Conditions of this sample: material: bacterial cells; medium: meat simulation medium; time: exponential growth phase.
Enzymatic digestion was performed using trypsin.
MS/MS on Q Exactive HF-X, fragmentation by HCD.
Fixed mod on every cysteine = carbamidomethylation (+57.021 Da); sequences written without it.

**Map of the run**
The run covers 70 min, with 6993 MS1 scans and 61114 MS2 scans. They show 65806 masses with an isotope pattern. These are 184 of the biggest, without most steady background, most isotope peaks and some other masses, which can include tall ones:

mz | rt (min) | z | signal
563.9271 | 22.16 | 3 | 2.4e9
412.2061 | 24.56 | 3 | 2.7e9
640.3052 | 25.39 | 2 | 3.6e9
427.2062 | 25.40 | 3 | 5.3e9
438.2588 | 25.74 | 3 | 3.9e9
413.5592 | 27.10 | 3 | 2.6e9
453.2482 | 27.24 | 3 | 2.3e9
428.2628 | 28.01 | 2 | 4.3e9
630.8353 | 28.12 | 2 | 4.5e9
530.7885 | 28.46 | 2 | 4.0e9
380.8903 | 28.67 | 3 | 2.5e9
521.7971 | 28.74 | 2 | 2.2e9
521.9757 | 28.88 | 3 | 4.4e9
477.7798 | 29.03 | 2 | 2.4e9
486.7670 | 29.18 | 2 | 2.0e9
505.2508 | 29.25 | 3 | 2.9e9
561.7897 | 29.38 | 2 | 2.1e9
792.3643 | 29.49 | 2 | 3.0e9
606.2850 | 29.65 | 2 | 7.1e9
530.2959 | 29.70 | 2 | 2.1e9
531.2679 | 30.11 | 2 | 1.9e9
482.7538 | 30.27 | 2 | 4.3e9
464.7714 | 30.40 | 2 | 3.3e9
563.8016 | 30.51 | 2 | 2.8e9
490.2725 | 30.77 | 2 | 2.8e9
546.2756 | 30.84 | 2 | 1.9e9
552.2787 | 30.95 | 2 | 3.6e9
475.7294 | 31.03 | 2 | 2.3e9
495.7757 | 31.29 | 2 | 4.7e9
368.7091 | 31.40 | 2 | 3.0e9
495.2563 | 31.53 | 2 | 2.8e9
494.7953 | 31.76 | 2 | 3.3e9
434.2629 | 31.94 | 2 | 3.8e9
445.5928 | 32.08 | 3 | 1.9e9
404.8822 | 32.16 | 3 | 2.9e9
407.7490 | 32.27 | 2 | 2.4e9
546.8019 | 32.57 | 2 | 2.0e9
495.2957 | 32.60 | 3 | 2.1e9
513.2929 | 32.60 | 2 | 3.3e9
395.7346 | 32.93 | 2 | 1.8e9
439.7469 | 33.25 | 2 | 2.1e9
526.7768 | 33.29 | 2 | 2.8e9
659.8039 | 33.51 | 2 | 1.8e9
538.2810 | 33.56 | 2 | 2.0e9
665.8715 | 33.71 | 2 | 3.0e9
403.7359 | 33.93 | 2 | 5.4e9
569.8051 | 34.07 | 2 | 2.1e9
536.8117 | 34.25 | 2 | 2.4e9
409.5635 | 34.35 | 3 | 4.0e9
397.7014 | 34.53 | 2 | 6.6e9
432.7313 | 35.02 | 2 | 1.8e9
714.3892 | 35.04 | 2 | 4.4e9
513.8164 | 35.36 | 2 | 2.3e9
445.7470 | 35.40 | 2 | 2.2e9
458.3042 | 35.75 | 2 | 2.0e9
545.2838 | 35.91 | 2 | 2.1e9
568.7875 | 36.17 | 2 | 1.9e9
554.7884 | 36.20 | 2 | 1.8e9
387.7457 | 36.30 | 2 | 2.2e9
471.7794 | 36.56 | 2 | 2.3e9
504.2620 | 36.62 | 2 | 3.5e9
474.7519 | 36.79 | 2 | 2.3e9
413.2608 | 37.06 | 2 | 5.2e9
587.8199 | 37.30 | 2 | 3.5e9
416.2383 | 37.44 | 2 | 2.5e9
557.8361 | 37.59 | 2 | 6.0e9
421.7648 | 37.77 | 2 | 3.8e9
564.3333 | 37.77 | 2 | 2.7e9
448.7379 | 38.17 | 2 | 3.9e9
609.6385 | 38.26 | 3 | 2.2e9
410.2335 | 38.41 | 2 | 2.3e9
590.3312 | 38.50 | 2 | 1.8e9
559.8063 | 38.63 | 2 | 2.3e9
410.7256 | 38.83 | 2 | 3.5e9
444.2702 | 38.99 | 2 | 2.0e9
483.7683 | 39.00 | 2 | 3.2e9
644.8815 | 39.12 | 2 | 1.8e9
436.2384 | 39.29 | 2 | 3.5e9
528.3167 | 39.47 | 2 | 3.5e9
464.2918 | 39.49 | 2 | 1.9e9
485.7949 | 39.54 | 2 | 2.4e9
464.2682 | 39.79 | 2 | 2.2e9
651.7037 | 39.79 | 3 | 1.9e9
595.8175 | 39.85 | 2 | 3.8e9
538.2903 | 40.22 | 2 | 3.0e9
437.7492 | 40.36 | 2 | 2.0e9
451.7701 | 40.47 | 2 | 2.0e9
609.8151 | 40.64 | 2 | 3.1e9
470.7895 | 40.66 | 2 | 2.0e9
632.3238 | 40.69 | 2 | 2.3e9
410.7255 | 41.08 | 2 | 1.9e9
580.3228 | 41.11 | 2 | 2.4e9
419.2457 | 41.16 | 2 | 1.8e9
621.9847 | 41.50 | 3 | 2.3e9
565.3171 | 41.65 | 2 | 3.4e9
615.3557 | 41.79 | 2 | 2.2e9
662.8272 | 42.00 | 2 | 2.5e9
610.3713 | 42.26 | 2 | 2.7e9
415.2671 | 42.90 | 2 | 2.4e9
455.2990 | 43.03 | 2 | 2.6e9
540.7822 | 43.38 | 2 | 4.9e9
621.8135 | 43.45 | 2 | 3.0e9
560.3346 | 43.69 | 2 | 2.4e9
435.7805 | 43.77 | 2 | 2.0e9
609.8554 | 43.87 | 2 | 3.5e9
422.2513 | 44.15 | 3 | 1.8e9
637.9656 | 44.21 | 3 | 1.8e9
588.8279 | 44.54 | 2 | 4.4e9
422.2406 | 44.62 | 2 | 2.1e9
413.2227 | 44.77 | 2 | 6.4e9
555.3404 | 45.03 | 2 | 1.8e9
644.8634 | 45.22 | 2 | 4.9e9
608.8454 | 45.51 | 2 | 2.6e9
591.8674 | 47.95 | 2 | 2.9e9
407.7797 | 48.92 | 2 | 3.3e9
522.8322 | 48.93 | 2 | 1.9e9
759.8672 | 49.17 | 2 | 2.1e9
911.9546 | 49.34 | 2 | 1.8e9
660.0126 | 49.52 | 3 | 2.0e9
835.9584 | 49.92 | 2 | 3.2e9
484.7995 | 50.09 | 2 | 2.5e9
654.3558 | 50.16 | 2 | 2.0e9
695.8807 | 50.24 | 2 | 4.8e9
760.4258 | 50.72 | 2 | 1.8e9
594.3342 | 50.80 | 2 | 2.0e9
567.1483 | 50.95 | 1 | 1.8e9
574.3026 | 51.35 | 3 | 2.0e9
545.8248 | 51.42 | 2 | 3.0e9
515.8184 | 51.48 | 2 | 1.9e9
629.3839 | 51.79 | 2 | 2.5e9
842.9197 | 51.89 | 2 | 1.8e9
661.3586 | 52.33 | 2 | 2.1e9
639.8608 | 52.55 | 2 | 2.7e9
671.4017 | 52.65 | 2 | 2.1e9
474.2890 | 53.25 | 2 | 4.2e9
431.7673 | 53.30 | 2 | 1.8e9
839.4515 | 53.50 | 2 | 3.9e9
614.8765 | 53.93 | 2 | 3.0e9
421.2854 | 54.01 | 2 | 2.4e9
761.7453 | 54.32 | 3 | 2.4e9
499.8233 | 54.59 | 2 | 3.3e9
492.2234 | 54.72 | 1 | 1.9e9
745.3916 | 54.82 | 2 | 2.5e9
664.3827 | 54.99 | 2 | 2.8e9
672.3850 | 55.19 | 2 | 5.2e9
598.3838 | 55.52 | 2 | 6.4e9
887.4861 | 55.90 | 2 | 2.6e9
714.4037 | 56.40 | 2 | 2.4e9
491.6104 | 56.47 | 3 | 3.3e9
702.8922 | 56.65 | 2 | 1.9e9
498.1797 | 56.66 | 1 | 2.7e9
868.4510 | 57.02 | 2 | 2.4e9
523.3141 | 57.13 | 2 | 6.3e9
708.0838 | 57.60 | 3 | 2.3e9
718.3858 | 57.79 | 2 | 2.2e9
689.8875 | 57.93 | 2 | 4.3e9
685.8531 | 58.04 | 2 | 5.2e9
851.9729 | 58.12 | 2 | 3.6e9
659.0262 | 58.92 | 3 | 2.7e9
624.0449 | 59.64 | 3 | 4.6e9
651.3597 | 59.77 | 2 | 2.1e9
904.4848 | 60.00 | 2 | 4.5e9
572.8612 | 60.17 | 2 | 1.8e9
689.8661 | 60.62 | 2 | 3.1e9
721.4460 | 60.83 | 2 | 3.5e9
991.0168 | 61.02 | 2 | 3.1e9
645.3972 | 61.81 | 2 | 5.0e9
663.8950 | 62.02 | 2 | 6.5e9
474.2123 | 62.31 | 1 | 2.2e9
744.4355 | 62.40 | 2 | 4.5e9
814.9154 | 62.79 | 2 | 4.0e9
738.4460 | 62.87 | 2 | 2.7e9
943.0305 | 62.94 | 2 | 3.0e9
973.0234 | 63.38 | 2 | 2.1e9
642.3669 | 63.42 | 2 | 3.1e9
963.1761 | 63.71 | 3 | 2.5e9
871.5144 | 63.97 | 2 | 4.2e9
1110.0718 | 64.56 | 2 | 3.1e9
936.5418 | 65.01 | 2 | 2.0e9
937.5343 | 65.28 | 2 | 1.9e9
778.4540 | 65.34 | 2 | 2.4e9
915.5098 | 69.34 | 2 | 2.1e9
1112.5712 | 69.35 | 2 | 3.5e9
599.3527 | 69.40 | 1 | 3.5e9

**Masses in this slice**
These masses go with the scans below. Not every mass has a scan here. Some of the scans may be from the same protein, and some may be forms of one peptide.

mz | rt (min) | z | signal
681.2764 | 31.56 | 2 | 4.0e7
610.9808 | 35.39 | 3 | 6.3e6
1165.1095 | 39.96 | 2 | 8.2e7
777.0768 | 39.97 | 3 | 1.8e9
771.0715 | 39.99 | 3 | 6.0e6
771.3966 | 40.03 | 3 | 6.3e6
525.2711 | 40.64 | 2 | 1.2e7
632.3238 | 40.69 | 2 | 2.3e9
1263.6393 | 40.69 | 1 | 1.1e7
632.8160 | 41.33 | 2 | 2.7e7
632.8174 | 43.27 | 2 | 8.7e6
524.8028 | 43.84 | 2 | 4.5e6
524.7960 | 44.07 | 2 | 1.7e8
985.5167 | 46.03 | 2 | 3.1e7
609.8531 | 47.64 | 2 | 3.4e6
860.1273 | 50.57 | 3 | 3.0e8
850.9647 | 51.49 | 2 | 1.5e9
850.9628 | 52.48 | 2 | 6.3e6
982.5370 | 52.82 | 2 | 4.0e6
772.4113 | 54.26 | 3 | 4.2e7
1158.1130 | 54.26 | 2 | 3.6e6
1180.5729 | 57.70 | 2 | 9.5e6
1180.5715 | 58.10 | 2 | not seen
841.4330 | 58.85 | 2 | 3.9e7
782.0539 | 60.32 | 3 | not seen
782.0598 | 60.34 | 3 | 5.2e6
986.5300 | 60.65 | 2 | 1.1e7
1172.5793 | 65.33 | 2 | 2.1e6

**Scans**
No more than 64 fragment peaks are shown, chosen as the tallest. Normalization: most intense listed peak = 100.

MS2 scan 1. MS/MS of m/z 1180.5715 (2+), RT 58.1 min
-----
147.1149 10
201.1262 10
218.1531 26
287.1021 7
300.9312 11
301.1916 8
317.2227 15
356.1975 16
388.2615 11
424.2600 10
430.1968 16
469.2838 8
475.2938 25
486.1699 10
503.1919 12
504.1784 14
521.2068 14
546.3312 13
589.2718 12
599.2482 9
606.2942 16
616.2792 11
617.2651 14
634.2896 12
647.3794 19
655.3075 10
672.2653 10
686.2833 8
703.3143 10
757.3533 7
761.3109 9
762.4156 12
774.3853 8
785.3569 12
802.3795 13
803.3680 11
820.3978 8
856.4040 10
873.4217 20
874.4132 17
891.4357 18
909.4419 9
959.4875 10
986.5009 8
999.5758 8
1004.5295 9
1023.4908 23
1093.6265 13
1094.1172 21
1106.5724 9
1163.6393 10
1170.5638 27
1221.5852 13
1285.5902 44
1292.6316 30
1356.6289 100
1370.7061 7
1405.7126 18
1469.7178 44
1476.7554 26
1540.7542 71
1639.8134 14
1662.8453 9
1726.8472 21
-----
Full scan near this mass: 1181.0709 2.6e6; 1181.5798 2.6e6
Labelled peaks:
147.1149	y1
218.1531	y2
317.2227	y3
388.2615	y4
475.2938	y5
546.3312	y6
647.3794	y7
762.4156	y8
909.4419	y9
1023.4908	y10
1170.5638	y11
1285.5902	y12
1356.6289	y13
1469.7178	y14
1540.7542	y15
1639.8134	y16
1726.8472	y17
201.1262	b2
430.1968	b4
634.2896	b6
820.3978	b8
891.4357	b9
1004.5295	b10
959.4875	y10-CH4SO
1221.5852	y12-CH4SO
1292.6316	y13-CH4SO
1405.7126	y14-CH4SO
1476.7554	y15-CH4SO
1662.8453	y17-CH4SO
616.2792	b6-H2O
617.2651	b6-NH3
703.3143	b7-H2O
802.3795	b8-H2O
803.3680	b8-NH3
873.4217	b9-H2O
874.4132	b9-NH3
986.5009	b10-H2O
606.2942	a6
287.1021	int NDG
Match: LSNDGFSVAIADFNM(ox)DTASAVAK
Est. probability: 99%
Close rivals: nothing close

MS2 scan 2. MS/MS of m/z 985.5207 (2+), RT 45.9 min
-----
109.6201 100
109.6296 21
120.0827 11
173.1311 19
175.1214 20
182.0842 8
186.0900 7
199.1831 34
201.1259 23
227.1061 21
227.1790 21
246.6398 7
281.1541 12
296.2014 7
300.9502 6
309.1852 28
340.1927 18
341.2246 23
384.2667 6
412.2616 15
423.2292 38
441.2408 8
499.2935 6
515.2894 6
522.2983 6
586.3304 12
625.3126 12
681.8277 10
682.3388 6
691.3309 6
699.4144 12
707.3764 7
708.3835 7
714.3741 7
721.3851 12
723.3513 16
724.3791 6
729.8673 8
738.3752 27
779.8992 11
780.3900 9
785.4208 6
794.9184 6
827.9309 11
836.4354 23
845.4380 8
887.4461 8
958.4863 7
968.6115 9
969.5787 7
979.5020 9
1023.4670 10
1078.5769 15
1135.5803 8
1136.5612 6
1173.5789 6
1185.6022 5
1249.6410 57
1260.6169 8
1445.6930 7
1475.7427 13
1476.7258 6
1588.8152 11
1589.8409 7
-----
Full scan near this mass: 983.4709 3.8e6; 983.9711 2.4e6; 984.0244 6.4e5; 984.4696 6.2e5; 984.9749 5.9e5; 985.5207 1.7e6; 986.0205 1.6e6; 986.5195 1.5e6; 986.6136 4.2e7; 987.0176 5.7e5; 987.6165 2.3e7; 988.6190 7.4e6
Labelled peaks:
182.0842	y1
281.1541	y2
721.3851	y6
1185.6022	y11
779.8992	y15++
227.1790	b2
341.2246	b3
412.2616	b4
499.2935	b5
586.3304	b6
714.3741	b7
785.4208	b8
979.5020	b10
1078.5769	b11
1135.5803	b12
1249.6410	b13
625.3126	b13++
1475.7427	b15
738.3752	b15++
1588.8152	b16
794.9184	b16++
845.4380	b17++
729.8673	b15-NH3++
836.4354	b17-H2O++
199.1831	a2
384.2667	a4
340.1927	int PEL
441.2408	int PELT
Match: IINASSQAGHVGNPELTVY
Est. probability: 99%
Close rivals: nothing close

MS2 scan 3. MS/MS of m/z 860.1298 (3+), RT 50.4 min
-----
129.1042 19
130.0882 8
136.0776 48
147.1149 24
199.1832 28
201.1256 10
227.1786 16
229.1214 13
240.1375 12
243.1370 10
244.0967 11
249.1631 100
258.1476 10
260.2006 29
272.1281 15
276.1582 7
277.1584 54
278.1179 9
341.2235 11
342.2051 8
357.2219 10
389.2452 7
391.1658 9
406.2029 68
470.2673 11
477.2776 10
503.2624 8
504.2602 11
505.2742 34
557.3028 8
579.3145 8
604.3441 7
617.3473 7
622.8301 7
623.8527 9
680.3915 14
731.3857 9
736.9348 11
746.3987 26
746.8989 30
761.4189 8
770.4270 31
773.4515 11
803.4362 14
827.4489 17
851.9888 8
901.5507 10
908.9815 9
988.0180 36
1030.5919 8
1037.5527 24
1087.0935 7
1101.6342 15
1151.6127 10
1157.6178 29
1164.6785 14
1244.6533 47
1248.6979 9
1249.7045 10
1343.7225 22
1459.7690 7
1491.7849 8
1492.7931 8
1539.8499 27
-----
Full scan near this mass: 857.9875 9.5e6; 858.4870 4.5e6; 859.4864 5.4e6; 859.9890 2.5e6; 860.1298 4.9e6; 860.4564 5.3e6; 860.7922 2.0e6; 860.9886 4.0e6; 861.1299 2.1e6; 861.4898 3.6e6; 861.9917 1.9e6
Labelled peaks:
147.1149	y1
276.1582	y2
761.4189	y6
1157.6178	y10
579.3145	y10++
1244.6533	y11
622.8301	y11++
1343.7225	y12
1539.8499	y14
770.4270	y14++
827.4489	y15++
908.9815	y16++
988.0180	y18++
1037.5527	y19++
1087.0935	y20++
1151.6127	y21++
277.1584	b2
406.2029	b3
505.2742	b4
604.3441	b5
129.1042	y1-H2O
130.0882	y1-NH3
258.1476	y2-H2O
249.1631	a2
477.2776	a4
201.1256	int EV-CO
229.1214	int EV
243.1370	int IE
278.1179	int YN
342.2051	int IEV
136.0776	imm. Y
Match: YIEVVGTYNPVVSPAEVKVEEEK
Est. probability: 99%
Close rivals: nothing close
Likely interfering peptide: IINEFAEKAEALEIK/2 at m/z 859.48, with b2 227.1786, y2 260.2006, b3 341.2235, y3 389.2452, b4 470.2673, y7 773.4515, y8 901.5507, y9 1030.5919, y10 1101.6342, y11 1248.6979, y13 1491.7849

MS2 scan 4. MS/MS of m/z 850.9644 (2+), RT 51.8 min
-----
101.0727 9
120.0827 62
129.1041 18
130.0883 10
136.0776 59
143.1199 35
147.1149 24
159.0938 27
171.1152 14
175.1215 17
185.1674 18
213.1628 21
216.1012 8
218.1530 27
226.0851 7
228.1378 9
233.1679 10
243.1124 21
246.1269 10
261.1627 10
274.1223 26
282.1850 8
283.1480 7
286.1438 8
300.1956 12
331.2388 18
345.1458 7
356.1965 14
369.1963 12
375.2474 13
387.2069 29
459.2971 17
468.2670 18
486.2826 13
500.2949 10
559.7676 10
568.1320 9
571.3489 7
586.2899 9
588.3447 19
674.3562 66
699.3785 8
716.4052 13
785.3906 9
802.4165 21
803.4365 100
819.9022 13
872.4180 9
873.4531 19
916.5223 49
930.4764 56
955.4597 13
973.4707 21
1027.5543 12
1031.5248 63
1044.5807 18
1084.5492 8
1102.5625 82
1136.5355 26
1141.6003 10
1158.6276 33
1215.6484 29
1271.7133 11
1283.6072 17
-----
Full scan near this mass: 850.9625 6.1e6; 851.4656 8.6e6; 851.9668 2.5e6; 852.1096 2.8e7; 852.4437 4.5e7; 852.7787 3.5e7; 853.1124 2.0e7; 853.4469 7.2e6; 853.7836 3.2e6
Labelled peaks:
175.1215	y1
674.3562	y6
802.4165	y7
873.4531	y8
930.4764	y9
1031.5248	y10
1102.5625	y11
1215.6484	y12
213.1628	b2
300.1956	b3
486.2826	b4
785.3906	y7-NH3
1084.5492	y11-H2O
282.1850	b3-H2O
468.2670	b4-H2O
185.1674	a2
369.1963	int LSW-H2O
387.2069	int LSW
500.2949	int LSWL
101.0727	imm. Q
159.0938	imm. W
Match: VLSWLATGAQPSDTVR
Est. probability: 99%
Close rivals: nothing close

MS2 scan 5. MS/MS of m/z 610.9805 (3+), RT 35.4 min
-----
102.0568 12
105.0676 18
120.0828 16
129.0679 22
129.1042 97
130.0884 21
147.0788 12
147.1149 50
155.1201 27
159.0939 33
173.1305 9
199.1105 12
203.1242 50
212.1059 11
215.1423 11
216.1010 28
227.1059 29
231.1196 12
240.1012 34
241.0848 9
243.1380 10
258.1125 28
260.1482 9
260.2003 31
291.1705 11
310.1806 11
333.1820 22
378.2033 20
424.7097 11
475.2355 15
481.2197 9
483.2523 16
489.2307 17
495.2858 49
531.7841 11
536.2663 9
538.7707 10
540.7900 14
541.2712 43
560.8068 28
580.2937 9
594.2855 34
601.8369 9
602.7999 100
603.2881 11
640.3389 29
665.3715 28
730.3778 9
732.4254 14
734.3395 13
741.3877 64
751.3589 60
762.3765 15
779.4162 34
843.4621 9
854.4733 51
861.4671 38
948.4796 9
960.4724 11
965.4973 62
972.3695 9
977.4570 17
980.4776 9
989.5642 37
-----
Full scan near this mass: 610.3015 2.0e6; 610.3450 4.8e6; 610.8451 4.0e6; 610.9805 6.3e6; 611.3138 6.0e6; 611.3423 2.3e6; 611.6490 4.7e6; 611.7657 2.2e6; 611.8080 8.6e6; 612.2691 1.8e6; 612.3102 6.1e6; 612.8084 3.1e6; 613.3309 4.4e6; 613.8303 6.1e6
Labelled peaks:
147.1149	y1
291.1705	y3
378.2033	y4
541.2712	y5
640.3389	y6
741.3877	y7
854.4733	y8
540.7900	y10++
216.1010	b2
481.2197	b5
580.2937	b6
751.3589	b8
424.7097	b9++
977.4570	b10
489.2307	b10++
129.1042	y1-H2O
130.0884	y1-NH3
483.2523	y9-H2O++
531.7841	y10-H2O++
762.3765	b15-NH3++
102.0568	imm. E
Match: SQAGHVGNPELTVYSGSK
Est. probability: 99%
Close rivals: nothing close

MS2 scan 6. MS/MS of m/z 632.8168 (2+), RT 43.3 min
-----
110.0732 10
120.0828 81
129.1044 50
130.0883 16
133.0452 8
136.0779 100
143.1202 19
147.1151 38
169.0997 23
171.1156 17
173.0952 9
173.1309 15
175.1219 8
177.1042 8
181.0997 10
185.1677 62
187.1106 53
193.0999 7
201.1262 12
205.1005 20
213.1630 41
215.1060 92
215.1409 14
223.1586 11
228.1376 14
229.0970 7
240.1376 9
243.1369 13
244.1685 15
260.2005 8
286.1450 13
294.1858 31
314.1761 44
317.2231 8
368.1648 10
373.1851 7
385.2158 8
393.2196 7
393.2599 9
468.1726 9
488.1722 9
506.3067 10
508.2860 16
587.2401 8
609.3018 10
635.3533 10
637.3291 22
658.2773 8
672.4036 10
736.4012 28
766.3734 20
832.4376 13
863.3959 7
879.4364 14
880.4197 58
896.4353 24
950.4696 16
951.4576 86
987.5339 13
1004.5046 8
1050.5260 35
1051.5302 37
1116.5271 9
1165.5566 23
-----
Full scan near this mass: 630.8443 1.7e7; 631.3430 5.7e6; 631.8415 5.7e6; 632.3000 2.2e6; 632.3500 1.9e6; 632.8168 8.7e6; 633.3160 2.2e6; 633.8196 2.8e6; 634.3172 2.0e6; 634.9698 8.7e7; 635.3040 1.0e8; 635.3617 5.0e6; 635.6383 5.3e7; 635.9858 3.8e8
Labelled peaks:
147.1151	y1
294.1858	y2
393.2599	y3
508.2860	y4
637.3291	y5
766.3734	y6
880.4197	y7
951.4576	y8
1050.5260	y9
1165.5566	y10
215.1060	b2
314.1761	b3
385.2158	b4
129.1044	y1-H2O
130.0883	y1-NH3
863.3959	y7-NH3
187.1106	a2
143.1202	int VA-CO
171.1156	int VA
286.1450	int DVA
488.1722	int NQ(deam)ED
120.0828	imm. F
1051.5302	y9 isotope
Match: VDVANQ(deam)EDVFK
Est. probability: 90%
Close rivals: VDVAN(deam)QEDVFK (confidence 10%)

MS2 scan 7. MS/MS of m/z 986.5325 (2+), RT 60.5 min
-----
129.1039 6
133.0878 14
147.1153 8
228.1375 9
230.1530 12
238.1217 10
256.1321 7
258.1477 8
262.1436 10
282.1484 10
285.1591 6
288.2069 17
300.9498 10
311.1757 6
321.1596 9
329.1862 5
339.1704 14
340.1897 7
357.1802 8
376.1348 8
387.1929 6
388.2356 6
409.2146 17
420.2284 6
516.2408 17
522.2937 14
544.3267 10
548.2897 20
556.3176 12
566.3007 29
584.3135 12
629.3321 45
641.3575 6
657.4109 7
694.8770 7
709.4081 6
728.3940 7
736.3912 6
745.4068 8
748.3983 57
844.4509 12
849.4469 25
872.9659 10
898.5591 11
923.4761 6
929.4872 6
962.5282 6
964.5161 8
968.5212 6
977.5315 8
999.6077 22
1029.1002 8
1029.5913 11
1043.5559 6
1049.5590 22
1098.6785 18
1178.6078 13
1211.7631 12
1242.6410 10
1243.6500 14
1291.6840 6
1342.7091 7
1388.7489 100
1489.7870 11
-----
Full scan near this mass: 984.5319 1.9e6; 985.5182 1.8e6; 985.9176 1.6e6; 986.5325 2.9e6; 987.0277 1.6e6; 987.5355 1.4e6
Labelled peaks:
147.1153	y1
262.1436	y2
409.2146	y3
522.2937	y4
748.3983	y6
849.4469	y7
962.5282	y8
1049.5590	y9
1178.6078	y10
1291.6840	y11
1388.7489	y12
694.8770	y12++
1489.7870	y13
745.4068	y13++
844.4509	y15++
872.9659	y16++
228.1375	b3
285.1591	b4
584.3135	b7
923.4761	b10
129.1039	y1-H2O
736.3912	y13-H2O++
566.3007	b7-H2O
556.3176	a7
977.5315	parent-H2O++
238.1217	int GPT-H2O
256.1321	int GPT
311.1757	int GVGP
340.1897	int PLE
357.1802	int GPTT
641.3575	int PLESIT
Match: AGVGPTTPLESITPELFDK
Est. probability: 99%
Close rivals: nothing close

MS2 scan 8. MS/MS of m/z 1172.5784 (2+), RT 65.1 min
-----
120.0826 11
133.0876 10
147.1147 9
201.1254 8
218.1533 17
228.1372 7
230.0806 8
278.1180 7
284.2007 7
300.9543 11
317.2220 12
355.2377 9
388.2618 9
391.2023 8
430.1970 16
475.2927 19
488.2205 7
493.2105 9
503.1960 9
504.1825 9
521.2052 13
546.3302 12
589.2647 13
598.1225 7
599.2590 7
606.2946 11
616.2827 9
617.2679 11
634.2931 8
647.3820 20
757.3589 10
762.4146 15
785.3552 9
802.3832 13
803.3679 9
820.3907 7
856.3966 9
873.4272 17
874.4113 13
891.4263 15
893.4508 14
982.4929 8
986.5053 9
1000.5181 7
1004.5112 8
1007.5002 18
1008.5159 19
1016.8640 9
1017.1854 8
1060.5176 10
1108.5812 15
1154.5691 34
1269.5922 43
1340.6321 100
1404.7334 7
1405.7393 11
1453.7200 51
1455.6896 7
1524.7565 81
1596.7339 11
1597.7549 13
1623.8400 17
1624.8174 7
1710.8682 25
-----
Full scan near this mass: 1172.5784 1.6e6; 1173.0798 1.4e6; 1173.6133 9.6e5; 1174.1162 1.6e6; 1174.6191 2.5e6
Compared with scan 1, the neutral mass is about 15.99 Da lighter. Shared peaks include scan 1's y1, y2, y3, y4, y5, y6, y7 and y8. Moved by the same mass: scan 1's y9 to 893.4508, y10 to 1007.5002, y11 to 1154.5691, y12 to 1269.5922, y13 to 1340.6321.
Labelled peaks:
147.1147	y1
218.1533	y2
317.2220	y3
388.2618	y4
475.2927	y5
546.3302	y6
647.3820	y7
762.4146	y8
893.4508	y9
1007.5002	y10
1154.5691	y11
1269.5922	y12
1340.6321	y13
1453.7200	y14
1524.7565	y15
1623.8400	y16
1710.8682	y17
201.1254	b2
430.1970	b4
634.2931	b6
820.3907	b8
891.4263	b9
1004.5112	b10
616.2827	b6-H2O
617.2679	b6-NH3
802.3832	b8-H2O
803.3679	b8-NH3
873.4272	b9-H2O
874.4113	b9-NH3
986.5053	b10-H2O
606.2946	a6
230.0806	int ND
284.2007	int VAI
355.2377	int VAIA
391.2023	int GFSV
120.0826	imm. F
Match: LSNDGFSVAIADFNMDTASAVAK
Est. probability: 99%
Close rivals: nothing close

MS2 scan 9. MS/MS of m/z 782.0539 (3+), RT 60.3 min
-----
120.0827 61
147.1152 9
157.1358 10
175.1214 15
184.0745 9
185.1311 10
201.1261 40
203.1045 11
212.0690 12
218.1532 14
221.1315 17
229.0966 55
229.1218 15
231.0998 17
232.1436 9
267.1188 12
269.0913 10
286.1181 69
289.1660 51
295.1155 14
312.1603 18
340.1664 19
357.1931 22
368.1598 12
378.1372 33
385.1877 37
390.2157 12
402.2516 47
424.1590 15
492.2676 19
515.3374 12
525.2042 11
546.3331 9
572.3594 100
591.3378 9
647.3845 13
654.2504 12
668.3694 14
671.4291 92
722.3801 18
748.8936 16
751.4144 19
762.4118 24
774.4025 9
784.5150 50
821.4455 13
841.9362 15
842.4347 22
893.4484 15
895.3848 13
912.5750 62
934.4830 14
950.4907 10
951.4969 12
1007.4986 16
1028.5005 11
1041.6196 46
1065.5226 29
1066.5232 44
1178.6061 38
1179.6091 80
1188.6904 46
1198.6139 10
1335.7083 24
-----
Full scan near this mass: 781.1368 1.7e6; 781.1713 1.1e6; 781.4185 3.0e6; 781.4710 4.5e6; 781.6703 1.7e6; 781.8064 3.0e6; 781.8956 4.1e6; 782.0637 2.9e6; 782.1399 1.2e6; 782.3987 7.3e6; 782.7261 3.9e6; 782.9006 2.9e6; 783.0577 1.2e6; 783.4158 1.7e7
Same neutral mass as scan 8, at another charge, but 5 min earlier. Shared peaks include scan 8's b2, y1, y2, y6, y7, y8, y9 and y10.
Labelled peaks:
147.1152	y1
218.1532	y2
546.3331	y6
647.3845	y7
762.4118	y8
893.4484	y9
1007.4986	y10
201.1261	b2
120.0827	imm. F
Match: LSNDGFSVAIADFNMDTASAVAK
Est. probability: 90%
Close rivals: nothing close
Likely interfering peptide: NNGVIDEVMVSVMR/2 at m/z 781.90, with y1 175.1214, b2 229.0966, b3 286.1181, b4 385.1877, y4 492.2676, y5 591.3378, y6 722.3801, y7 821.4455, y8 950.4907, y9 1065.5226, y10 1178.6061

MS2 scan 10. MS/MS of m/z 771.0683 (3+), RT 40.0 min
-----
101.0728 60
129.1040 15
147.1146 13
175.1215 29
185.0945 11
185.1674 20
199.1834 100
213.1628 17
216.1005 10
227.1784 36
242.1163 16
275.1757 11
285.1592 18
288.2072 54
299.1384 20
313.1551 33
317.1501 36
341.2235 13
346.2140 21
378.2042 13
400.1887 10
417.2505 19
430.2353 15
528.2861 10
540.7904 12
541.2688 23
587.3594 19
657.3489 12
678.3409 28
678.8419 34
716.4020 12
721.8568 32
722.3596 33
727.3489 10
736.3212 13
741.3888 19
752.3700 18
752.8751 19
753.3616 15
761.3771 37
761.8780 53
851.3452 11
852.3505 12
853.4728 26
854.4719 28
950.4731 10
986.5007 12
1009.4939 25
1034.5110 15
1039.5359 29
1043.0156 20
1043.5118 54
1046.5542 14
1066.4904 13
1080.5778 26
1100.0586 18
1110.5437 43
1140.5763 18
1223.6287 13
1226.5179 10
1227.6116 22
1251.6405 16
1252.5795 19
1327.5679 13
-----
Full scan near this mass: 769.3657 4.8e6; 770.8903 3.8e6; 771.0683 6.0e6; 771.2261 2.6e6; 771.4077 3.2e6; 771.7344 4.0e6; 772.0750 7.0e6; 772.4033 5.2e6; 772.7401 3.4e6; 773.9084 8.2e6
Labelled peaks:
147.1146	y1
378.2042	y4
541.2688	y5
741.3888	y7
854.4719	y8
1080.5778	y10
540.7904	y10++
1251.6405	y12
950.4731	y19++
1043.0156	y21++
227.1784	b2
341.2235	b3
1039.5359	b21++
129.1040	y1-H2O
1034.5110	y21-NH3++
199.1834	a2
101.0728	imm. Q
Match: IINASS(-h2o)QAGHVGNPELTVYSGSK
Est. probability: 45%
Close rivals: IINAS(-h2o)SQAGHVGNPELTVYSGSK (confidence 40%)

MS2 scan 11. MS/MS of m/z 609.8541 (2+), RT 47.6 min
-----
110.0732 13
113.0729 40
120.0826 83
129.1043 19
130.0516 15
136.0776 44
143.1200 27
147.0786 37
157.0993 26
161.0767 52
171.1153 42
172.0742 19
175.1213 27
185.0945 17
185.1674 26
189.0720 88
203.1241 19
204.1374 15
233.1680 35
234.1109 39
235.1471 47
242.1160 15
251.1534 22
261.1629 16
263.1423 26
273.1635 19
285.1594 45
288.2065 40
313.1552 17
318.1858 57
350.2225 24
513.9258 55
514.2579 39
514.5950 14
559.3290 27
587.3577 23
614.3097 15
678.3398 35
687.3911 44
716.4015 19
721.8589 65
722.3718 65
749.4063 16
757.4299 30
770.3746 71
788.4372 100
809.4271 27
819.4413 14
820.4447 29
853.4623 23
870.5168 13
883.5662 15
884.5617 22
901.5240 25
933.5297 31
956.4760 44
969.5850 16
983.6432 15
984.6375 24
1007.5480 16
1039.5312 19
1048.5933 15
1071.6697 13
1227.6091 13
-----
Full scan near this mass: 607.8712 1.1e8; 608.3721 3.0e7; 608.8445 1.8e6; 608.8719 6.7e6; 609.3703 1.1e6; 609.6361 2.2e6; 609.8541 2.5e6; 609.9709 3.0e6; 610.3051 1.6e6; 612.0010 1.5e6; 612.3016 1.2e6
Labelled peaks:
204.1374	y2
559.3290	y6
687.3911	y8
788.4372	y9
901.5240	y10
1048.5933	y11
171.1153	b2
318.1858	b3
129.1043	y1-H2O
143.1200	a2
120.0826	imm. F
Match: VAFITGAGQGIGK
Est. probability: 99%
Close rivals: nothing close
Likely interfering peptide: GMVPSGASTGEHEAVELR/3 at m/z 609.64, with y1 175.1213, b2 189.0720, y2 288.2065, y5 587.3577, y6 716.4015, y7 853.4623, y9 1039.5312, y11 1227.6091

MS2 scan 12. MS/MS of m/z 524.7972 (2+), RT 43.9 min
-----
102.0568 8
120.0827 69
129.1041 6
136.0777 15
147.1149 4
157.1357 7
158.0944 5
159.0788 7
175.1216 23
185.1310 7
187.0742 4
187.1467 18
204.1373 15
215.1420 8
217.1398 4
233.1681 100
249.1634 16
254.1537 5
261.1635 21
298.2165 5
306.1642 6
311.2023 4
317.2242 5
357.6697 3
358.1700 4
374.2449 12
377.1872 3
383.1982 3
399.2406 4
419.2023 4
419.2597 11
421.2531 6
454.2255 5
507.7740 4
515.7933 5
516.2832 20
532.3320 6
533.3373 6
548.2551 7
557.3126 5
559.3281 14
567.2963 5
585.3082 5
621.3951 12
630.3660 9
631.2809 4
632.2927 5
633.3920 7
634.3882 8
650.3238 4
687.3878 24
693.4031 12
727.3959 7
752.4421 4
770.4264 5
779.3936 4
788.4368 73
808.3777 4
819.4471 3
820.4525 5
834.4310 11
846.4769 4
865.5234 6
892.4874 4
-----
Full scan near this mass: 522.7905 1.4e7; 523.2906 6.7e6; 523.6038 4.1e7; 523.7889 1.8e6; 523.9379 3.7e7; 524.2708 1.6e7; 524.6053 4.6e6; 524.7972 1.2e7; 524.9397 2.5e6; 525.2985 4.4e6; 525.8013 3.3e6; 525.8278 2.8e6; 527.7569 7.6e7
Against scan 11, the neutral mass is about 170.11 Da lighter. The peaks in common include that scan's y2, y6, y8 and y9.
Labelled peaks:
147.1149	y1
204.1373	y2
317.2242	y3
374.2449	y4
559.3281	y6
630.3660	y7
687.3878	y8
788.4368	y9
261.1635	b2
129.1041	y1-H2O
770.4264	y9-H2O
233.1681	a2
515.7933	parent-H2O++
516.2832	parent-NH3++
159.0788	int TG
187.1467	int IT-CO
215.1420	int IT
120.0827	imm. F
Match: FITGAGQGIGK
Est. probability: 99%
Close rivals: nothing close

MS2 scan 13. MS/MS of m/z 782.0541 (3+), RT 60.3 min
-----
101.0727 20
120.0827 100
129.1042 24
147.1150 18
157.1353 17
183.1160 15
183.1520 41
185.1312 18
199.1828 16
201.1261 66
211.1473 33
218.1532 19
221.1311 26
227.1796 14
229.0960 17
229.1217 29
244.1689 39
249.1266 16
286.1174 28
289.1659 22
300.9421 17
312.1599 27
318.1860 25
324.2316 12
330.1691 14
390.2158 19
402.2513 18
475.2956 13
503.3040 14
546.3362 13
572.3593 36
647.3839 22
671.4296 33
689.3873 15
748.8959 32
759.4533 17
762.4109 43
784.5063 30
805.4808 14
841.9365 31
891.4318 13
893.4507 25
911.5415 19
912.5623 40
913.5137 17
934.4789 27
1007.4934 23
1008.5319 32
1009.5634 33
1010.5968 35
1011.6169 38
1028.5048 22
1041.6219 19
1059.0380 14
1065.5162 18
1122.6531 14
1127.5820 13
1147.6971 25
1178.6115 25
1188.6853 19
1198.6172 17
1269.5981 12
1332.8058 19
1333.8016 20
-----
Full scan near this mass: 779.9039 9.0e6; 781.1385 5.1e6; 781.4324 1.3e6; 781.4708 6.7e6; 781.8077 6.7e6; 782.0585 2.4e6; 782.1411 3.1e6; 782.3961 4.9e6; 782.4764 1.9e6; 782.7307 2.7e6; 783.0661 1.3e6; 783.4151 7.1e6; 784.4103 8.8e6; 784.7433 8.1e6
Same precursor as scan 9 and at about the same time. Recurring here: scan 9's b2, y1, y2, y6, y7, y8, y9 and y10.
Labelled peaks:
147.1150	y1
218.1532	y2
475.2956	y5
546.3362	y6
647.3839	y7
762.4109	y8
893.4507	y9
1007.4934	y10
1269.5981	y12
201.1261	b2
891.4318	b9
129.1042	y1-H2O
183.1160	b2-H2O
120.0827	imm. F
Match: LSNDGFSVAIADFNMDTASAVAK
Est. probability: 90%
Close rivals: nothing close

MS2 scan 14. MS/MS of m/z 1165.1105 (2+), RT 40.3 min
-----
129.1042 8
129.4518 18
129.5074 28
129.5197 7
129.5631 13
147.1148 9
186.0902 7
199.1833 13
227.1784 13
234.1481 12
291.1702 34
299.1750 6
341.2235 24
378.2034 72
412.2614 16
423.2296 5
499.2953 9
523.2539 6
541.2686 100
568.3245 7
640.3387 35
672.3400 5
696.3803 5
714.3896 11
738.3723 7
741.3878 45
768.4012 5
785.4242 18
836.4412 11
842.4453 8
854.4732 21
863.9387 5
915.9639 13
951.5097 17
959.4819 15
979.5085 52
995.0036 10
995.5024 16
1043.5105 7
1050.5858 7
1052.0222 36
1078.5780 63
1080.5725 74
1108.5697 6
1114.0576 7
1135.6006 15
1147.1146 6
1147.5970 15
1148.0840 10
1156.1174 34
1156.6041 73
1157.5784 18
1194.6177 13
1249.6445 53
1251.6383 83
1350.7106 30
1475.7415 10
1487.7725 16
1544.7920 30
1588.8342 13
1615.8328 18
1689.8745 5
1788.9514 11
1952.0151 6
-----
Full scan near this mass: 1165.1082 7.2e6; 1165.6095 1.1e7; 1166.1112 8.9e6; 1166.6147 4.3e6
Relative to scan 2, this peptide measures about 359.18 Da heavier. Shared peaks include that scan's b8, b10, b11, b12, b13, b15, b15++ and b16. Shifted by that mass, divided by the ion's charge: that scan's y1 to 541.2686 (y5 here), y2 to 640.3387 (y6 here), y6 to 1080.5725 (y10 here), y11 to 1544.7920 (y15 here), y15++ to 959.4819 (y19++ here).
Labelled peaks:
147.1148	y1
234.1481	y2
291.1702	y3
378.2034	y4
541.2686	y5
640.3387	y6
741.3878	y7
854.4732	y8
1080.5725	y10
1194.6177	y11
1251.6383	y12
1350.7106	y13
1487.7725	y14
1544.7920	y15
1615.8328	y16
915.9639	y18++
959.4819	y19++
995.0036	y20++
1052.0222	y21++
1108.5697	y22++
227.1784	b2
341.2235	b3
412.2614	b4
499.2953	b5
714.3896	b7
785.4242	b8
842.4453	b9
979.5085	b10
1078.5780	b11
1135.6006	b12
1249.6445	b13
1475.7415	b15
738.3723	b15++
1588.8342	b16
1689.8745	b17
1788.9514	b18
1952.0151	b19
129.1042	y1-H2O
523.2539	y5-H2O
863.9387	y17-NH3++
1043.5105	y21-NH3++
696.3803	b7-H2O
768.4012	b8-NH3
836.4412	b17-H2O++
199.1833	a2
951.5097	a10
1050.5858	a11
1156.6041	parent-NH3++
186.0902	int NA
299.1750	int INA
995.5024	y20++ isotope
Match: IINASSQAGHVGNPELTVYSGSK
Est. probability: 99%
Close rivals: nothing close

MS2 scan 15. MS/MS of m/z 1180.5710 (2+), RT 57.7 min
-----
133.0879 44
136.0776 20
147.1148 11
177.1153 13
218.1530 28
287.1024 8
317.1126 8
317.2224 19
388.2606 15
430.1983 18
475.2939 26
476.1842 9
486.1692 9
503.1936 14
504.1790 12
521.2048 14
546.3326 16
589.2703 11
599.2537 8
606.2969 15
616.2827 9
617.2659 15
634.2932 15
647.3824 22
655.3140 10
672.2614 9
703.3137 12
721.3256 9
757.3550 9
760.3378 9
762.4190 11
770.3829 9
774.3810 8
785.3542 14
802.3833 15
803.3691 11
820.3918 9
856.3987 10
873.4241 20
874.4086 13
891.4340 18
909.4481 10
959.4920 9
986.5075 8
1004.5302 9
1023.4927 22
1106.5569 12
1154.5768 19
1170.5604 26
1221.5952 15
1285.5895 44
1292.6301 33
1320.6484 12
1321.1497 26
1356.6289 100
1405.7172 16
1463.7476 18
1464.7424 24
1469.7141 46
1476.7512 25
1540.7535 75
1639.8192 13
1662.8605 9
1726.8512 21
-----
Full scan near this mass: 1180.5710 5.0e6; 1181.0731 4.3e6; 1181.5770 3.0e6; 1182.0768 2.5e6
Same precursor as scan 1 and at about the same time. The peaks in common include scan 1's y10, y11, y12, y13, y14, y15, y16 and y17.
Labelled peaks:
147.1148	y1
218.1530	y2
317.2224	y3
388.2606	y4
475.2939	y5
546.3326	y6
647.3824	y7
909.4481	y9
1023.4927	y10
1170.5604	y11
1285.5895	y12
1356.6289	y13
1469.7141	y14
1540.7535	y15
1639.8192	y16
1726.8512	y17
430.1983	b4
634.2932	b6
721.3256	b7
820.3918	b8
891.4340	b9
959.4920	y10-CH4SO
1106.5569	y11-CH4SO
1221.5952	y12-CH4SO
1292.6301	y13-CH4SO
1405.7172	y14-CH4SO
1476.7512	y15-CH4SO
1662.8605	y17-CH4SO
616.2827	b6-H2O
617.2659	b6-NH3
703.3137	b7-H2O
802.3833	b8-H2O
803.3691	b8-NH3
873.4241	b9-H2O
874.4086	b9-NH3
986.5075	b10-H2O
606.2969	a6
287.1024	int NDG
317.1126	int SND
Match: LSNDGFSVAIADFNM(ox)DTASAVAK
Est. probability: 99%
Close rivals: nothing close

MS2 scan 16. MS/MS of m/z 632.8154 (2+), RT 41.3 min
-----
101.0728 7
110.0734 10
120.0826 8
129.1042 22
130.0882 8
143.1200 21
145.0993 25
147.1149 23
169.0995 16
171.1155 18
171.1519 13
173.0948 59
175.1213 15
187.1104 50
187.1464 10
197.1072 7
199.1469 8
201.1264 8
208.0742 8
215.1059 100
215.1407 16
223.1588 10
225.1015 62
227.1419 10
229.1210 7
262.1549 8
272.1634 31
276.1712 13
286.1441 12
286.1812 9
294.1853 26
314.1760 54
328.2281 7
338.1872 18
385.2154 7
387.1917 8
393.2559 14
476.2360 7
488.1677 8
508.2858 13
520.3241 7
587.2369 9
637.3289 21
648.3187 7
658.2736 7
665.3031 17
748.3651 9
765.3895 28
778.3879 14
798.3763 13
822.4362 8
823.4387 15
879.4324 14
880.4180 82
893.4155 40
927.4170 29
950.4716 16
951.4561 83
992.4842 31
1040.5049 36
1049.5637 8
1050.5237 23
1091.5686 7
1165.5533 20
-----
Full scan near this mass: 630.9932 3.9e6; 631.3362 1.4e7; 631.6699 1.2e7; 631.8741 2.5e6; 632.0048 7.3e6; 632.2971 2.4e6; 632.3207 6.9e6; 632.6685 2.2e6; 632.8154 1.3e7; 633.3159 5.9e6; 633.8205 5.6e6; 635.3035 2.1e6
Same precursor as scan 6, but 2 min earlier. A modification may sit on another residue here, which would move the fragments between the two sites. The peaks in common include that scan's y2, y3, y4, y5, y7, y8, y9 and y10.
Labelled peaks:
147.1149	y1
294.1853	y2
393.2559	y3
508.2858	y4
637.3289	y5
765.3895	y6
880.4180	y7
951.4561	y8
476.2360	y8++
1050.5237	y9
1165.5533	y10
215.1059	b2
314.1760	b3
385.2154	b4
129.1042	y1-H2O
130.0882	y1-NH3
748.3651	y6-NH3
187.1104	a2
286.1812	a3
143.1200	int VA-CO
171.1155	int VA
286.1441	int DVA
488.1677	int N(deam)QED
101.0728	imm. Q
120.0826	imm. F
Match: VDVAN(deam)QEDVFK
Est. probability: 99%
Close rivals: nothing close

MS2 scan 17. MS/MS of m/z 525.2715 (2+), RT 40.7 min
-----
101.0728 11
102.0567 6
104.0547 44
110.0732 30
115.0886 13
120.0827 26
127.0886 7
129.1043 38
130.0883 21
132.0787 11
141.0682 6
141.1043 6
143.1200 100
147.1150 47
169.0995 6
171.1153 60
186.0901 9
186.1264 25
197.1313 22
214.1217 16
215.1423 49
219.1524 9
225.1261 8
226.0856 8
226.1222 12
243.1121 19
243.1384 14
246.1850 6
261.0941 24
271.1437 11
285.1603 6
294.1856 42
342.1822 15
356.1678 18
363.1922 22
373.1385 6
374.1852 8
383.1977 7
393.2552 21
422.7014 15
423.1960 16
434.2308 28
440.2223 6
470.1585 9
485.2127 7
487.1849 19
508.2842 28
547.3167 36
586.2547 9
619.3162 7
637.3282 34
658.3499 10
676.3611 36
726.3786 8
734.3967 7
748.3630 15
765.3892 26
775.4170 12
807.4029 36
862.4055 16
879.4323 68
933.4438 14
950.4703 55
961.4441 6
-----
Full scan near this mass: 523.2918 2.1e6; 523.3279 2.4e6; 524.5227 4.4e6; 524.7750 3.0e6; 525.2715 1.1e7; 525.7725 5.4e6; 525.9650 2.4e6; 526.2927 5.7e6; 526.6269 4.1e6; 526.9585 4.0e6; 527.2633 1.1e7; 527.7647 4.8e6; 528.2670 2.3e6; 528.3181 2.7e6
Compared with scan 16, this peptide measures about 215.09 Da lighter. Recurring here: scan 16's y1, y2, y3, y4, y5 and y6. Shifted by that mass: scan 16's y10 to 950.4703 (y8 here).
Labelled peaks:
147.1150	y1
294.1856	y2
393.2552	y3
508.2842	y4
637.3282	y5
765.3892	y6
383.1977	y6++
879.4323	y7
440.2223	y7++
950.4703	y8
171.1153	b2
285.1603	b3
129.1043	y1-H2O
130.0883	y1-NH3
619.3162	y5-H2O
748.3630	y6-NH3
862.4055	y7-NH3
933.4438	y8-NH3
143.1200	a2
186.0901	int AN
243.1121	int NQ
373.1385	int QED
487.1849	int NQED
101.0728	imm. Q
102.0567	imm. E
120.0827	imm. F
Match: VANQEDVFK
Est. probability: 99%
Close rivals: nothing close

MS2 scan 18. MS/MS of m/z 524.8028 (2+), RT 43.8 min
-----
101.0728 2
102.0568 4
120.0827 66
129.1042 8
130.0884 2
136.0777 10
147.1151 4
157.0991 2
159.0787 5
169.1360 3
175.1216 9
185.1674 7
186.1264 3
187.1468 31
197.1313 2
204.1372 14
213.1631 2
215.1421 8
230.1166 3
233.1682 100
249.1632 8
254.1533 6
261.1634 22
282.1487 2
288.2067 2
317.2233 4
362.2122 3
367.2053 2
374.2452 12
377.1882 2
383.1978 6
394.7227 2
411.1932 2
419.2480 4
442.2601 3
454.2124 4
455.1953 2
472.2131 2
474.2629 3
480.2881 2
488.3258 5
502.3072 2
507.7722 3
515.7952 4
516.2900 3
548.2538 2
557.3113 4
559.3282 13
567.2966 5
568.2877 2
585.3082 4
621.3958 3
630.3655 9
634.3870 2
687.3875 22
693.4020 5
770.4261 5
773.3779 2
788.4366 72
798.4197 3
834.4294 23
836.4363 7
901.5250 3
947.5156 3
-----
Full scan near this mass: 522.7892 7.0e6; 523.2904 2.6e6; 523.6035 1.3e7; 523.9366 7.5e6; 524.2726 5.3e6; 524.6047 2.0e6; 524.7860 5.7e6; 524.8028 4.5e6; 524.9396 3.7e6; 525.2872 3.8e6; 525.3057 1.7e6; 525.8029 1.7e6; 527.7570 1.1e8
The same precursor as scan 12 and at about the same time. The peaks in common include that scan's y1, y2, y3, y4, y6, y7, y8 and y9.
Labelled peaks:
147.1151	y1
204.1372	y2
317.2233	y3
374.2452	y4
502.3072	y5
559.3282	y6
630.3655	y7
687.3875	y8
788.4366	y9
394.7227	y9++
901.5250	y10
261.1634	b2
362.2122	b3
129.1042	y1-H2O
130.0884	y1-NH3
186.1264	y2-H2O
770.4261	y9-H2O
442.2601	y10-H2O++
233.1682	a2
515.7952	parent-H2O++
516.2900	parent-NH3++
159.0787	int TG
187.1468	int IT-CO
197.1313	int IT-H2O
215.1421	int IT
230.1166	int TGA
101.0728	imm. Q
120.0827	imm. F
Match: FITGAGQGIGK
Est. probability: 99%
Close rivals: nothing close

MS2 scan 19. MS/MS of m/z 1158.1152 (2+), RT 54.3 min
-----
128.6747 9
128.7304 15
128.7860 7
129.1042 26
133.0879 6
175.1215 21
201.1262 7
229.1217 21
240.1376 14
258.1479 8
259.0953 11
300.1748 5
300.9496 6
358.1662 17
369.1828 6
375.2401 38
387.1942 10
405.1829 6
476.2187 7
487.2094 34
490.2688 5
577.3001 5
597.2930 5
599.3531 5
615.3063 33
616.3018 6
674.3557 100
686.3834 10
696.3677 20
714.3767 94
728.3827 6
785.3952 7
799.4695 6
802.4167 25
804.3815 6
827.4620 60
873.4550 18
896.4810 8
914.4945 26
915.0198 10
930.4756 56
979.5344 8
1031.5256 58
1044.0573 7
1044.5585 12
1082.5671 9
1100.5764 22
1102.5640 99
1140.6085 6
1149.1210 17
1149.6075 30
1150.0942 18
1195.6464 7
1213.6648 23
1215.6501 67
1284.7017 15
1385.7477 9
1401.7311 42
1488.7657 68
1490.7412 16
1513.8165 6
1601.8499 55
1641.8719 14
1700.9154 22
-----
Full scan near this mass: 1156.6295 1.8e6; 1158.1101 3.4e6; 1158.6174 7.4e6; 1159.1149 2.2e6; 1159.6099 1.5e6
Compared with scan 4, this peptide measures about 614.30 Da heavier. Recurring here: scan 4's y1, y6, y7, y8, y9, y10, y11 and y12. Shifted by that mass: that scan's b2 to 827.4620 (b7 here), b3 to 914.4945 (b8 here), b4 to 1100.5764 (b9 here).
Labelled peaks:
175.1215	y1
375.2401	y3
490.2688	y4
577.3001	y5
674.3557	y6
802.4167	y7
873.4550	y8
930.4756	y9
1031.5256	y10
1102.5640	y11
1215.6501	y12
1401.7311	y13
1488.7657	y14
1601.8499	y15
1700.9154	y16
915.0198	y17++
979.5344	y18++
1044.0573	y19++
229.1217	b2
358.1662	b3
487.2094	b4
615.3063	b5
714.3767	b6
827.4620	b7
914.4945	b8
1100.5764	b9
1213.6648	b10
1284.7017	b11
1385.7477	b12
1513.8165	b14
1641.8719	b15
785.3952	y7-NH3
597.2930	b5-H2O
696.3677	b6-H2O
896.4810	b8-H2O
1082.5671	b9-H2O
1195.6464	b10-H2O
201.1262	a2
686.3834	a6
799.4695	a7
1149.6075	parent-NH3++
240.1376	int EK-H2O
258.1479	int EK
259.0953	int EE
300.1748	int WL
369.1828	int EEK-H2O
387.1942	int EEK
1044.5585	y19++ isotope
Match: VEEEKVLSWLATGAQPSDTVR
Est. probability: 99%
Close rivals: nothing close

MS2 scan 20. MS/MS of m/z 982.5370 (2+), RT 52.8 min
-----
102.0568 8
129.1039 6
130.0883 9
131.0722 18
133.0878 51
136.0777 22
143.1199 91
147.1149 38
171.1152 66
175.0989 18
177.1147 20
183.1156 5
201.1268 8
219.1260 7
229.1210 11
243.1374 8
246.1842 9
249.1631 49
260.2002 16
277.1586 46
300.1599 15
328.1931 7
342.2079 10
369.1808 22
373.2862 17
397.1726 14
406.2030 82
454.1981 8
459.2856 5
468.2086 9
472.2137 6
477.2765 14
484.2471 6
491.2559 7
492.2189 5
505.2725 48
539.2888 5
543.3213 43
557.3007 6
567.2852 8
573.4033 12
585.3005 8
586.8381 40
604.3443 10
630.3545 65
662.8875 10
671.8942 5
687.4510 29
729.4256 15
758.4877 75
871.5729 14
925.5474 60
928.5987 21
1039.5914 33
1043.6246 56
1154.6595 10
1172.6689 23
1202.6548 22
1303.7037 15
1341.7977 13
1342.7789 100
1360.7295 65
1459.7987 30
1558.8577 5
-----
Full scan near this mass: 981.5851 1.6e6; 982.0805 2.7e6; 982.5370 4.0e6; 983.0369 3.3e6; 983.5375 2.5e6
Against scan 3, the neutral mass is about 614.31 Da lighter. The peaks in common include scan 3's b2, b3, b4, b5 and y1. Shifted by that mass: scan 3's y10 to 543.3213 (y5 here), y11 to 630.3545 (y6 here), y12 to 729.4256 (y7 here), y14 to 925.5474 (y9 here).
Labelled peaks:
147.1149	y1
246.1842	y2
543.3213	y5
630.3545	y6
729.4256	y7
925.5474	y9
1039.5914	y10
1202.6548	y11
1303.7037	y12
1360.7295	y13
1459.7987	y14
1558.8577	y15
277.1586	b2
406.2030	b3
505.2725	b4
604.3443	b5
129.1039	y1-H2O
130.0883	y1-NH3
249.1631	a2
477.2765	a4
201.1268	int EV-CO
229.1210	int EV
243.1374	int IE
300.1599	int AEV
328.1931	int EVV
342.2079	int IEV
102.0568	imm. E
136.0777	imm. Y
Match: YIEVVGTYNPVVSPAEVK
Est. probability: 99%
Close rivals: nothing close

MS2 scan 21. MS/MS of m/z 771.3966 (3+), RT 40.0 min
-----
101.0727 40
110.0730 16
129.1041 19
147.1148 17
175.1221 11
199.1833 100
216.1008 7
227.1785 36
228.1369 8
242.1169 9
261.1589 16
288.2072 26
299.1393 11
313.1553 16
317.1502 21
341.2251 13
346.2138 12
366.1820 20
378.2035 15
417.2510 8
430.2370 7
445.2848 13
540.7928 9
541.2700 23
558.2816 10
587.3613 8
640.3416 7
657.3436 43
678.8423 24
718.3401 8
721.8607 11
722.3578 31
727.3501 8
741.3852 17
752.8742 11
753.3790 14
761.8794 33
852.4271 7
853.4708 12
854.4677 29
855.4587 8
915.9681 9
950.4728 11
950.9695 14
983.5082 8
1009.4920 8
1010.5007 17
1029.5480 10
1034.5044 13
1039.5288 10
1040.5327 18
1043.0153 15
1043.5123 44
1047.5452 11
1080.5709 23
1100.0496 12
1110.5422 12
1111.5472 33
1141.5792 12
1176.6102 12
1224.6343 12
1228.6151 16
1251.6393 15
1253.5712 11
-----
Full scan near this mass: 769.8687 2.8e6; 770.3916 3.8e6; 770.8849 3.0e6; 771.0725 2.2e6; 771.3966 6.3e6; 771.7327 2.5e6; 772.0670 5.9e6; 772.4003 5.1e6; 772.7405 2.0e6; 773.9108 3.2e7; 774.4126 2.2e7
Against scan 14, the neutral mass is about 17.04 Da lighter. The peaks in common include scan 14's y1, y4, y5, y6, y7, y8, y10 and y12. Moved by the same mass, divided by the ion's charge: scan 14's y19++ to 950.9695, y21++ to 1043.5123, y22++ to 1100.0496.
Labelled peaks:
147.1148	y1
378.2035	y4
541.2700	y5
640.3416	y6
741.3852	y7
854.4677	y8
983.5082	y9
1080.5709	y10
540.7928	y10++
1251.6393	y12
950.9695	y19++
1043.5123	y21++
1100.0496	y22++
227.1785	b2
341.2251	b3
129.1041	y1-H2O
1176.6102	y11-H2O
1034.5044	y21-H2O++
199.1833	a2
110.0730	imm. H
Match: IINASSQ(-nh3)AGHVGNPELTVYSGSK
Est. probability: 50%
Close rivals: IIN(-nh3)ASSQAGHVGNPELTVYSGSK (confidence 5%)

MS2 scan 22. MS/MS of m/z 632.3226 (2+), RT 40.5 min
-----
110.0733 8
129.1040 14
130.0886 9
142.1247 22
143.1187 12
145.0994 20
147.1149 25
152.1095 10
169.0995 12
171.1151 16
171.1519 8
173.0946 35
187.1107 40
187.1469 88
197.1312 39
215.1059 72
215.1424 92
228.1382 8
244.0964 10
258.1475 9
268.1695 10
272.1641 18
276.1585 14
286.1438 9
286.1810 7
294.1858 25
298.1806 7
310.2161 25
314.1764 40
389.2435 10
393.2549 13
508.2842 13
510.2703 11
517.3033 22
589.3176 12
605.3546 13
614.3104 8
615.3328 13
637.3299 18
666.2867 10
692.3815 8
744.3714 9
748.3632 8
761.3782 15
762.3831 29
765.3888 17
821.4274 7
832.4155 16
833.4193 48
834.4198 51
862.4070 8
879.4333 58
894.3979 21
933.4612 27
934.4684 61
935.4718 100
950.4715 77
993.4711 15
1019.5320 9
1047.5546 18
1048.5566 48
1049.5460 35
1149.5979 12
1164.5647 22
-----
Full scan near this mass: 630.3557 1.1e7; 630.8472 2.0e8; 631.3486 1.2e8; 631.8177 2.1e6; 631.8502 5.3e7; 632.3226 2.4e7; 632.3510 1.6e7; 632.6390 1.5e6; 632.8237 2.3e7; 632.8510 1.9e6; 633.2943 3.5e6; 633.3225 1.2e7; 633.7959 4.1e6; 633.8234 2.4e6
Relative to scan 16, this peptide measures about 0.99 Da lighter. Recurring here: scan 16's b2, b3, y1, y2, y3, y4, y5 and y6. Moved by the same mass: that scan's y7 to 879.4333, y8 to 950.4715, y9 to 1049.5460, y10 to 1164.5647.
Labelled peaks:
147.1149	y1
294.1858	y2
393.2549	y3
508.2842	y4
637.3299	y5
765.3888	y6
879.4333	y7
950.4715	y8
1049.5460	y9
1164.5647	y10
215.1059	b2
314.1764	b3
129.1040	y1-H2O
130.0886	y1-NH3
748.3632	y6-NH3
862.4070	y7-NH3
187.1107	a2
286.1810	a3
286.1438	int DVA
Match: VDVANQEDVFK
Est. probability: 99%
Close rivals: nothing close

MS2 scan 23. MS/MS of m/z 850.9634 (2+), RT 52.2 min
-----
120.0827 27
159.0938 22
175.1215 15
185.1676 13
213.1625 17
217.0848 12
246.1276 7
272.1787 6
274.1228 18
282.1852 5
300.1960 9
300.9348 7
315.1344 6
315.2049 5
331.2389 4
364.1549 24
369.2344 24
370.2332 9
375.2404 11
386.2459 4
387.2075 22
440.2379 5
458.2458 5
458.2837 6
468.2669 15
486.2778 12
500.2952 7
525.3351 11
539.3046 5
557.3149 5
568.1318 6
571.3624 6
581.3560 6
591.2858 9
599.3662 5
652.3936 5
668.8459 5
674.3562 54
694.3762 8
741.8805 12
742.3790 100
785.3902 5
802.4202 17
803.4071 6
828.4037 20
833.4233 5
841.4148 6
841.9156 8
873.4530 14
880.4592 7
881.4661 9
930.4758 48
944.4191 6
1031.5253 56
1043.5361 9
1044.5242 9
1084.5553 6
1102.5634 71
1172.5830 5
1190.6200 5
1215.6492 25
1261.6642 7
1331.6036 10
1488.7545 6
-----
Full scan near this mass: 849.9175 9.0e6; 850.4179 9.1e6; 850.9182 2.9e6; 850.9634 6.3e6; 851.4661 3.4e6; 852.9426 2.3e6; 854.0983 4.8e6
The same precursor as scan 4 and at about the same time. The peaks in common include that scan's y1, y6, y7, y8, y9, y10, y11 and y12.
Labelled peaks:
175.1215	y1
375.2404	y3
674.3562	y6
802.4202	y7
873.4530	y8
930.4758	y9
1031.5253	y10
1102.5634	y11
1215.6492	y12
1488.7545	y14
213.1625	b2
300.1960	b3
486.2778	b4
599.3662	b5
785.3902	y7-NH3
1084.5553	y11-H2O
282.1852	b3-H2O
468.2669	b4-H2O
581.3560	b5-H2O
652.3936	b6-H2O
185.1676	a2
458.2837	a4
217.0848	int DT
246.1276	int SW-CO
274.1228	int SW
387.2075	int LSW
458.2458	int SWLA
500.2952	int LSWL
159.0938	imm. W
Match: VLSWLATGAQPSDTVR
Est. probability: 99%
Close rivals: nothing close

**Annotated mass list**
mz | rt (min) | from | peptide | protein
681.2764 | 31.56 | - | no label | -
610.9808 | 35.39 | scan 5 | SQAGHVGNPELTVYSGSK | diacetyl reductase [(S)-acetoin forming] (A0A7Z8CZS2)
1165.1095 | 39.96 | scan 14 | IINASSQAGHVGNPELTVYSGSK | diacetyl reductase [(S)-acetoin forming] (A0A7Z8CZS2)
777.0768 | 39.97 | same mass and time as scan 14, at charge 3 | IINASSQAGHVGNPELTVYSGSK | diacetyl reductase [(S)-acetoin forming] (A0A7Z8CZS2)
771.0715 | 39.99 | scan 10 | IINASS(-h2o)QAGHVGNPELTVYSGSK (site uncertain) | diacetyl reductase [(S)-acetoin forming] (A0A7Z8CZS2)
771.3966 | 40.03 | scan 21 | IINASSQ(-nh3)AGHVGNPELTVYSGSK (uncertain) | diacetyl reductase [(S)-acetoin forming] (A0A7Z8CZS2), if the peptide is right
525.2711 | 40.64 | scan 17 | VANQEDVFK | diacetyl reductase [(S)-acetoin forming] (A0A7Z8CZS2)
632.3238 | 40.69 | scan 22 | VDVANQEDVFK | diacetyl reductase [(S)-acetoin forming] (A0A7Z8CZS2)
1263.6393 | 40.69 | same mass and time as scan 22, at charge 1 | VDVANQEDVFK | diacetyl reductase [(S)-acetoin forming] (A0A7Z8CZS2)
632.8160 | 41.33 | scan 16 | VDVAN(deam)QEDVFK | diacetyl reductase [(S)-acetoin forming] (A0A7Z8CZS2)
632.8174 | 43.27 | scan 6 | VDVANQ(deam)EDVFK (site uncertain) | diacetyl reductase [(S)-acetoin forming] (A0A7Z8CZS2)
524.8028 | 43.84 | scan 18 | FITGAGQGIGK | diacetyl reductase [(S)-acetoin forming] (A0A7Z8CZS2)
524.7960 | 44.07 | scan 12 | FITGAGQGIGK | diacetyl reductase [(S)-acetoin forming] (A0A7Z8CZS2)
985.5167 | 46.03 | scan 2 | IINASSQAGHVGNPELTVY | diacetyl reductase [(S)-acetoin forming] (A0A7Z8CZS2)
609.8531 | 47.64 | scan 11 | VAFITGAGQGIGK | diacetyl reductase [(S)-acetoin forming] (A0A7Z8CZS2)
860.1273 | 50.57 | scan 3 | YIEVVGTYNPVVSPAEVKVEEEK | rpsP
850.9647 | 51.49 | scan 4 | VLSWLATGAQPSDTVR | rpsP
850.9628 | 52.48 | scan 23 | VLSWLATGAQPSDTVR | rpsP
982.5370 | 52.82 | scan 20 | YIEVVGTYNPVVSPAEVK | rpsP
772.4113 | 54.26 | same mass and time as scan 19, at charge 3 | VEEEKVLSWLATGAQPSDTVR | rpsP
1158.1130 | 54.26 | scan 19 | VEEEKVLSWLATGAQPSDTVR | rpsP
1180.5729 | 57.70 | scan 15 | LSNDGFSVAIADFNM(ox)DTASAVAK | diacetyl reductase [(S)-acetoin forming] (A0A7Z8CZS2)
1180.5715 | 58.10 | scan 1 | LSNDGFSVAIADFNM(ox)DTASAVAK | diacetyl reductase [(S)-acetoin forming] (A0A7Z8CZS2)
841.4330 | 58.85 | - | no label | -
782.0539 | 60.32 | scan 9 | LSNDGFSVAIADFNMDTASAVAK | diacetyl reductase [(S)-acetoin forming] (A0A7Z8CZS2)
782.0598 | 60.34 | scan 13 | LSNDGFSVAIADFNMDTASAVAK | diacetyl reductase [(S)-acetoin forming] (A0A7Z8CZS2)
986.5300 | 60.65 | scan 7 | AGVGPTTPLESITPELFDK | diacetyl reductase [(S)-acetoin forming] (A0A7Z8CZS2)
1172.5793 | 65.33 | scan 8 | LSNDGFSVAIADFNMDTASAVAK | diacetyl reductase [(S)-acetoin forming] (A0A7Z8CZS2)

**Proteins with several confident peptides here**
- Scans 1, 2, 5, 6, 7, 8, 9, 10, 11, 12, 13, 14, 15, 16, 17, 18 and 22: 9 peptides of diacetyl reductase [(S)-acetoin forming] (CKN69_03125, A0A7Z8CZS2). These scans cover residues 8-20, 26-48, 62-72, 91-109 and 138-160 of its 260 residues. Scan 21 may belong here too.
- Scans 3, 4, 19, 20 and 23: 4 peptides of Small ribosomal subunit protein bS16 (rpsP, A0A2R8A0L3). These scans cover residues 33-71 of its 90 residues.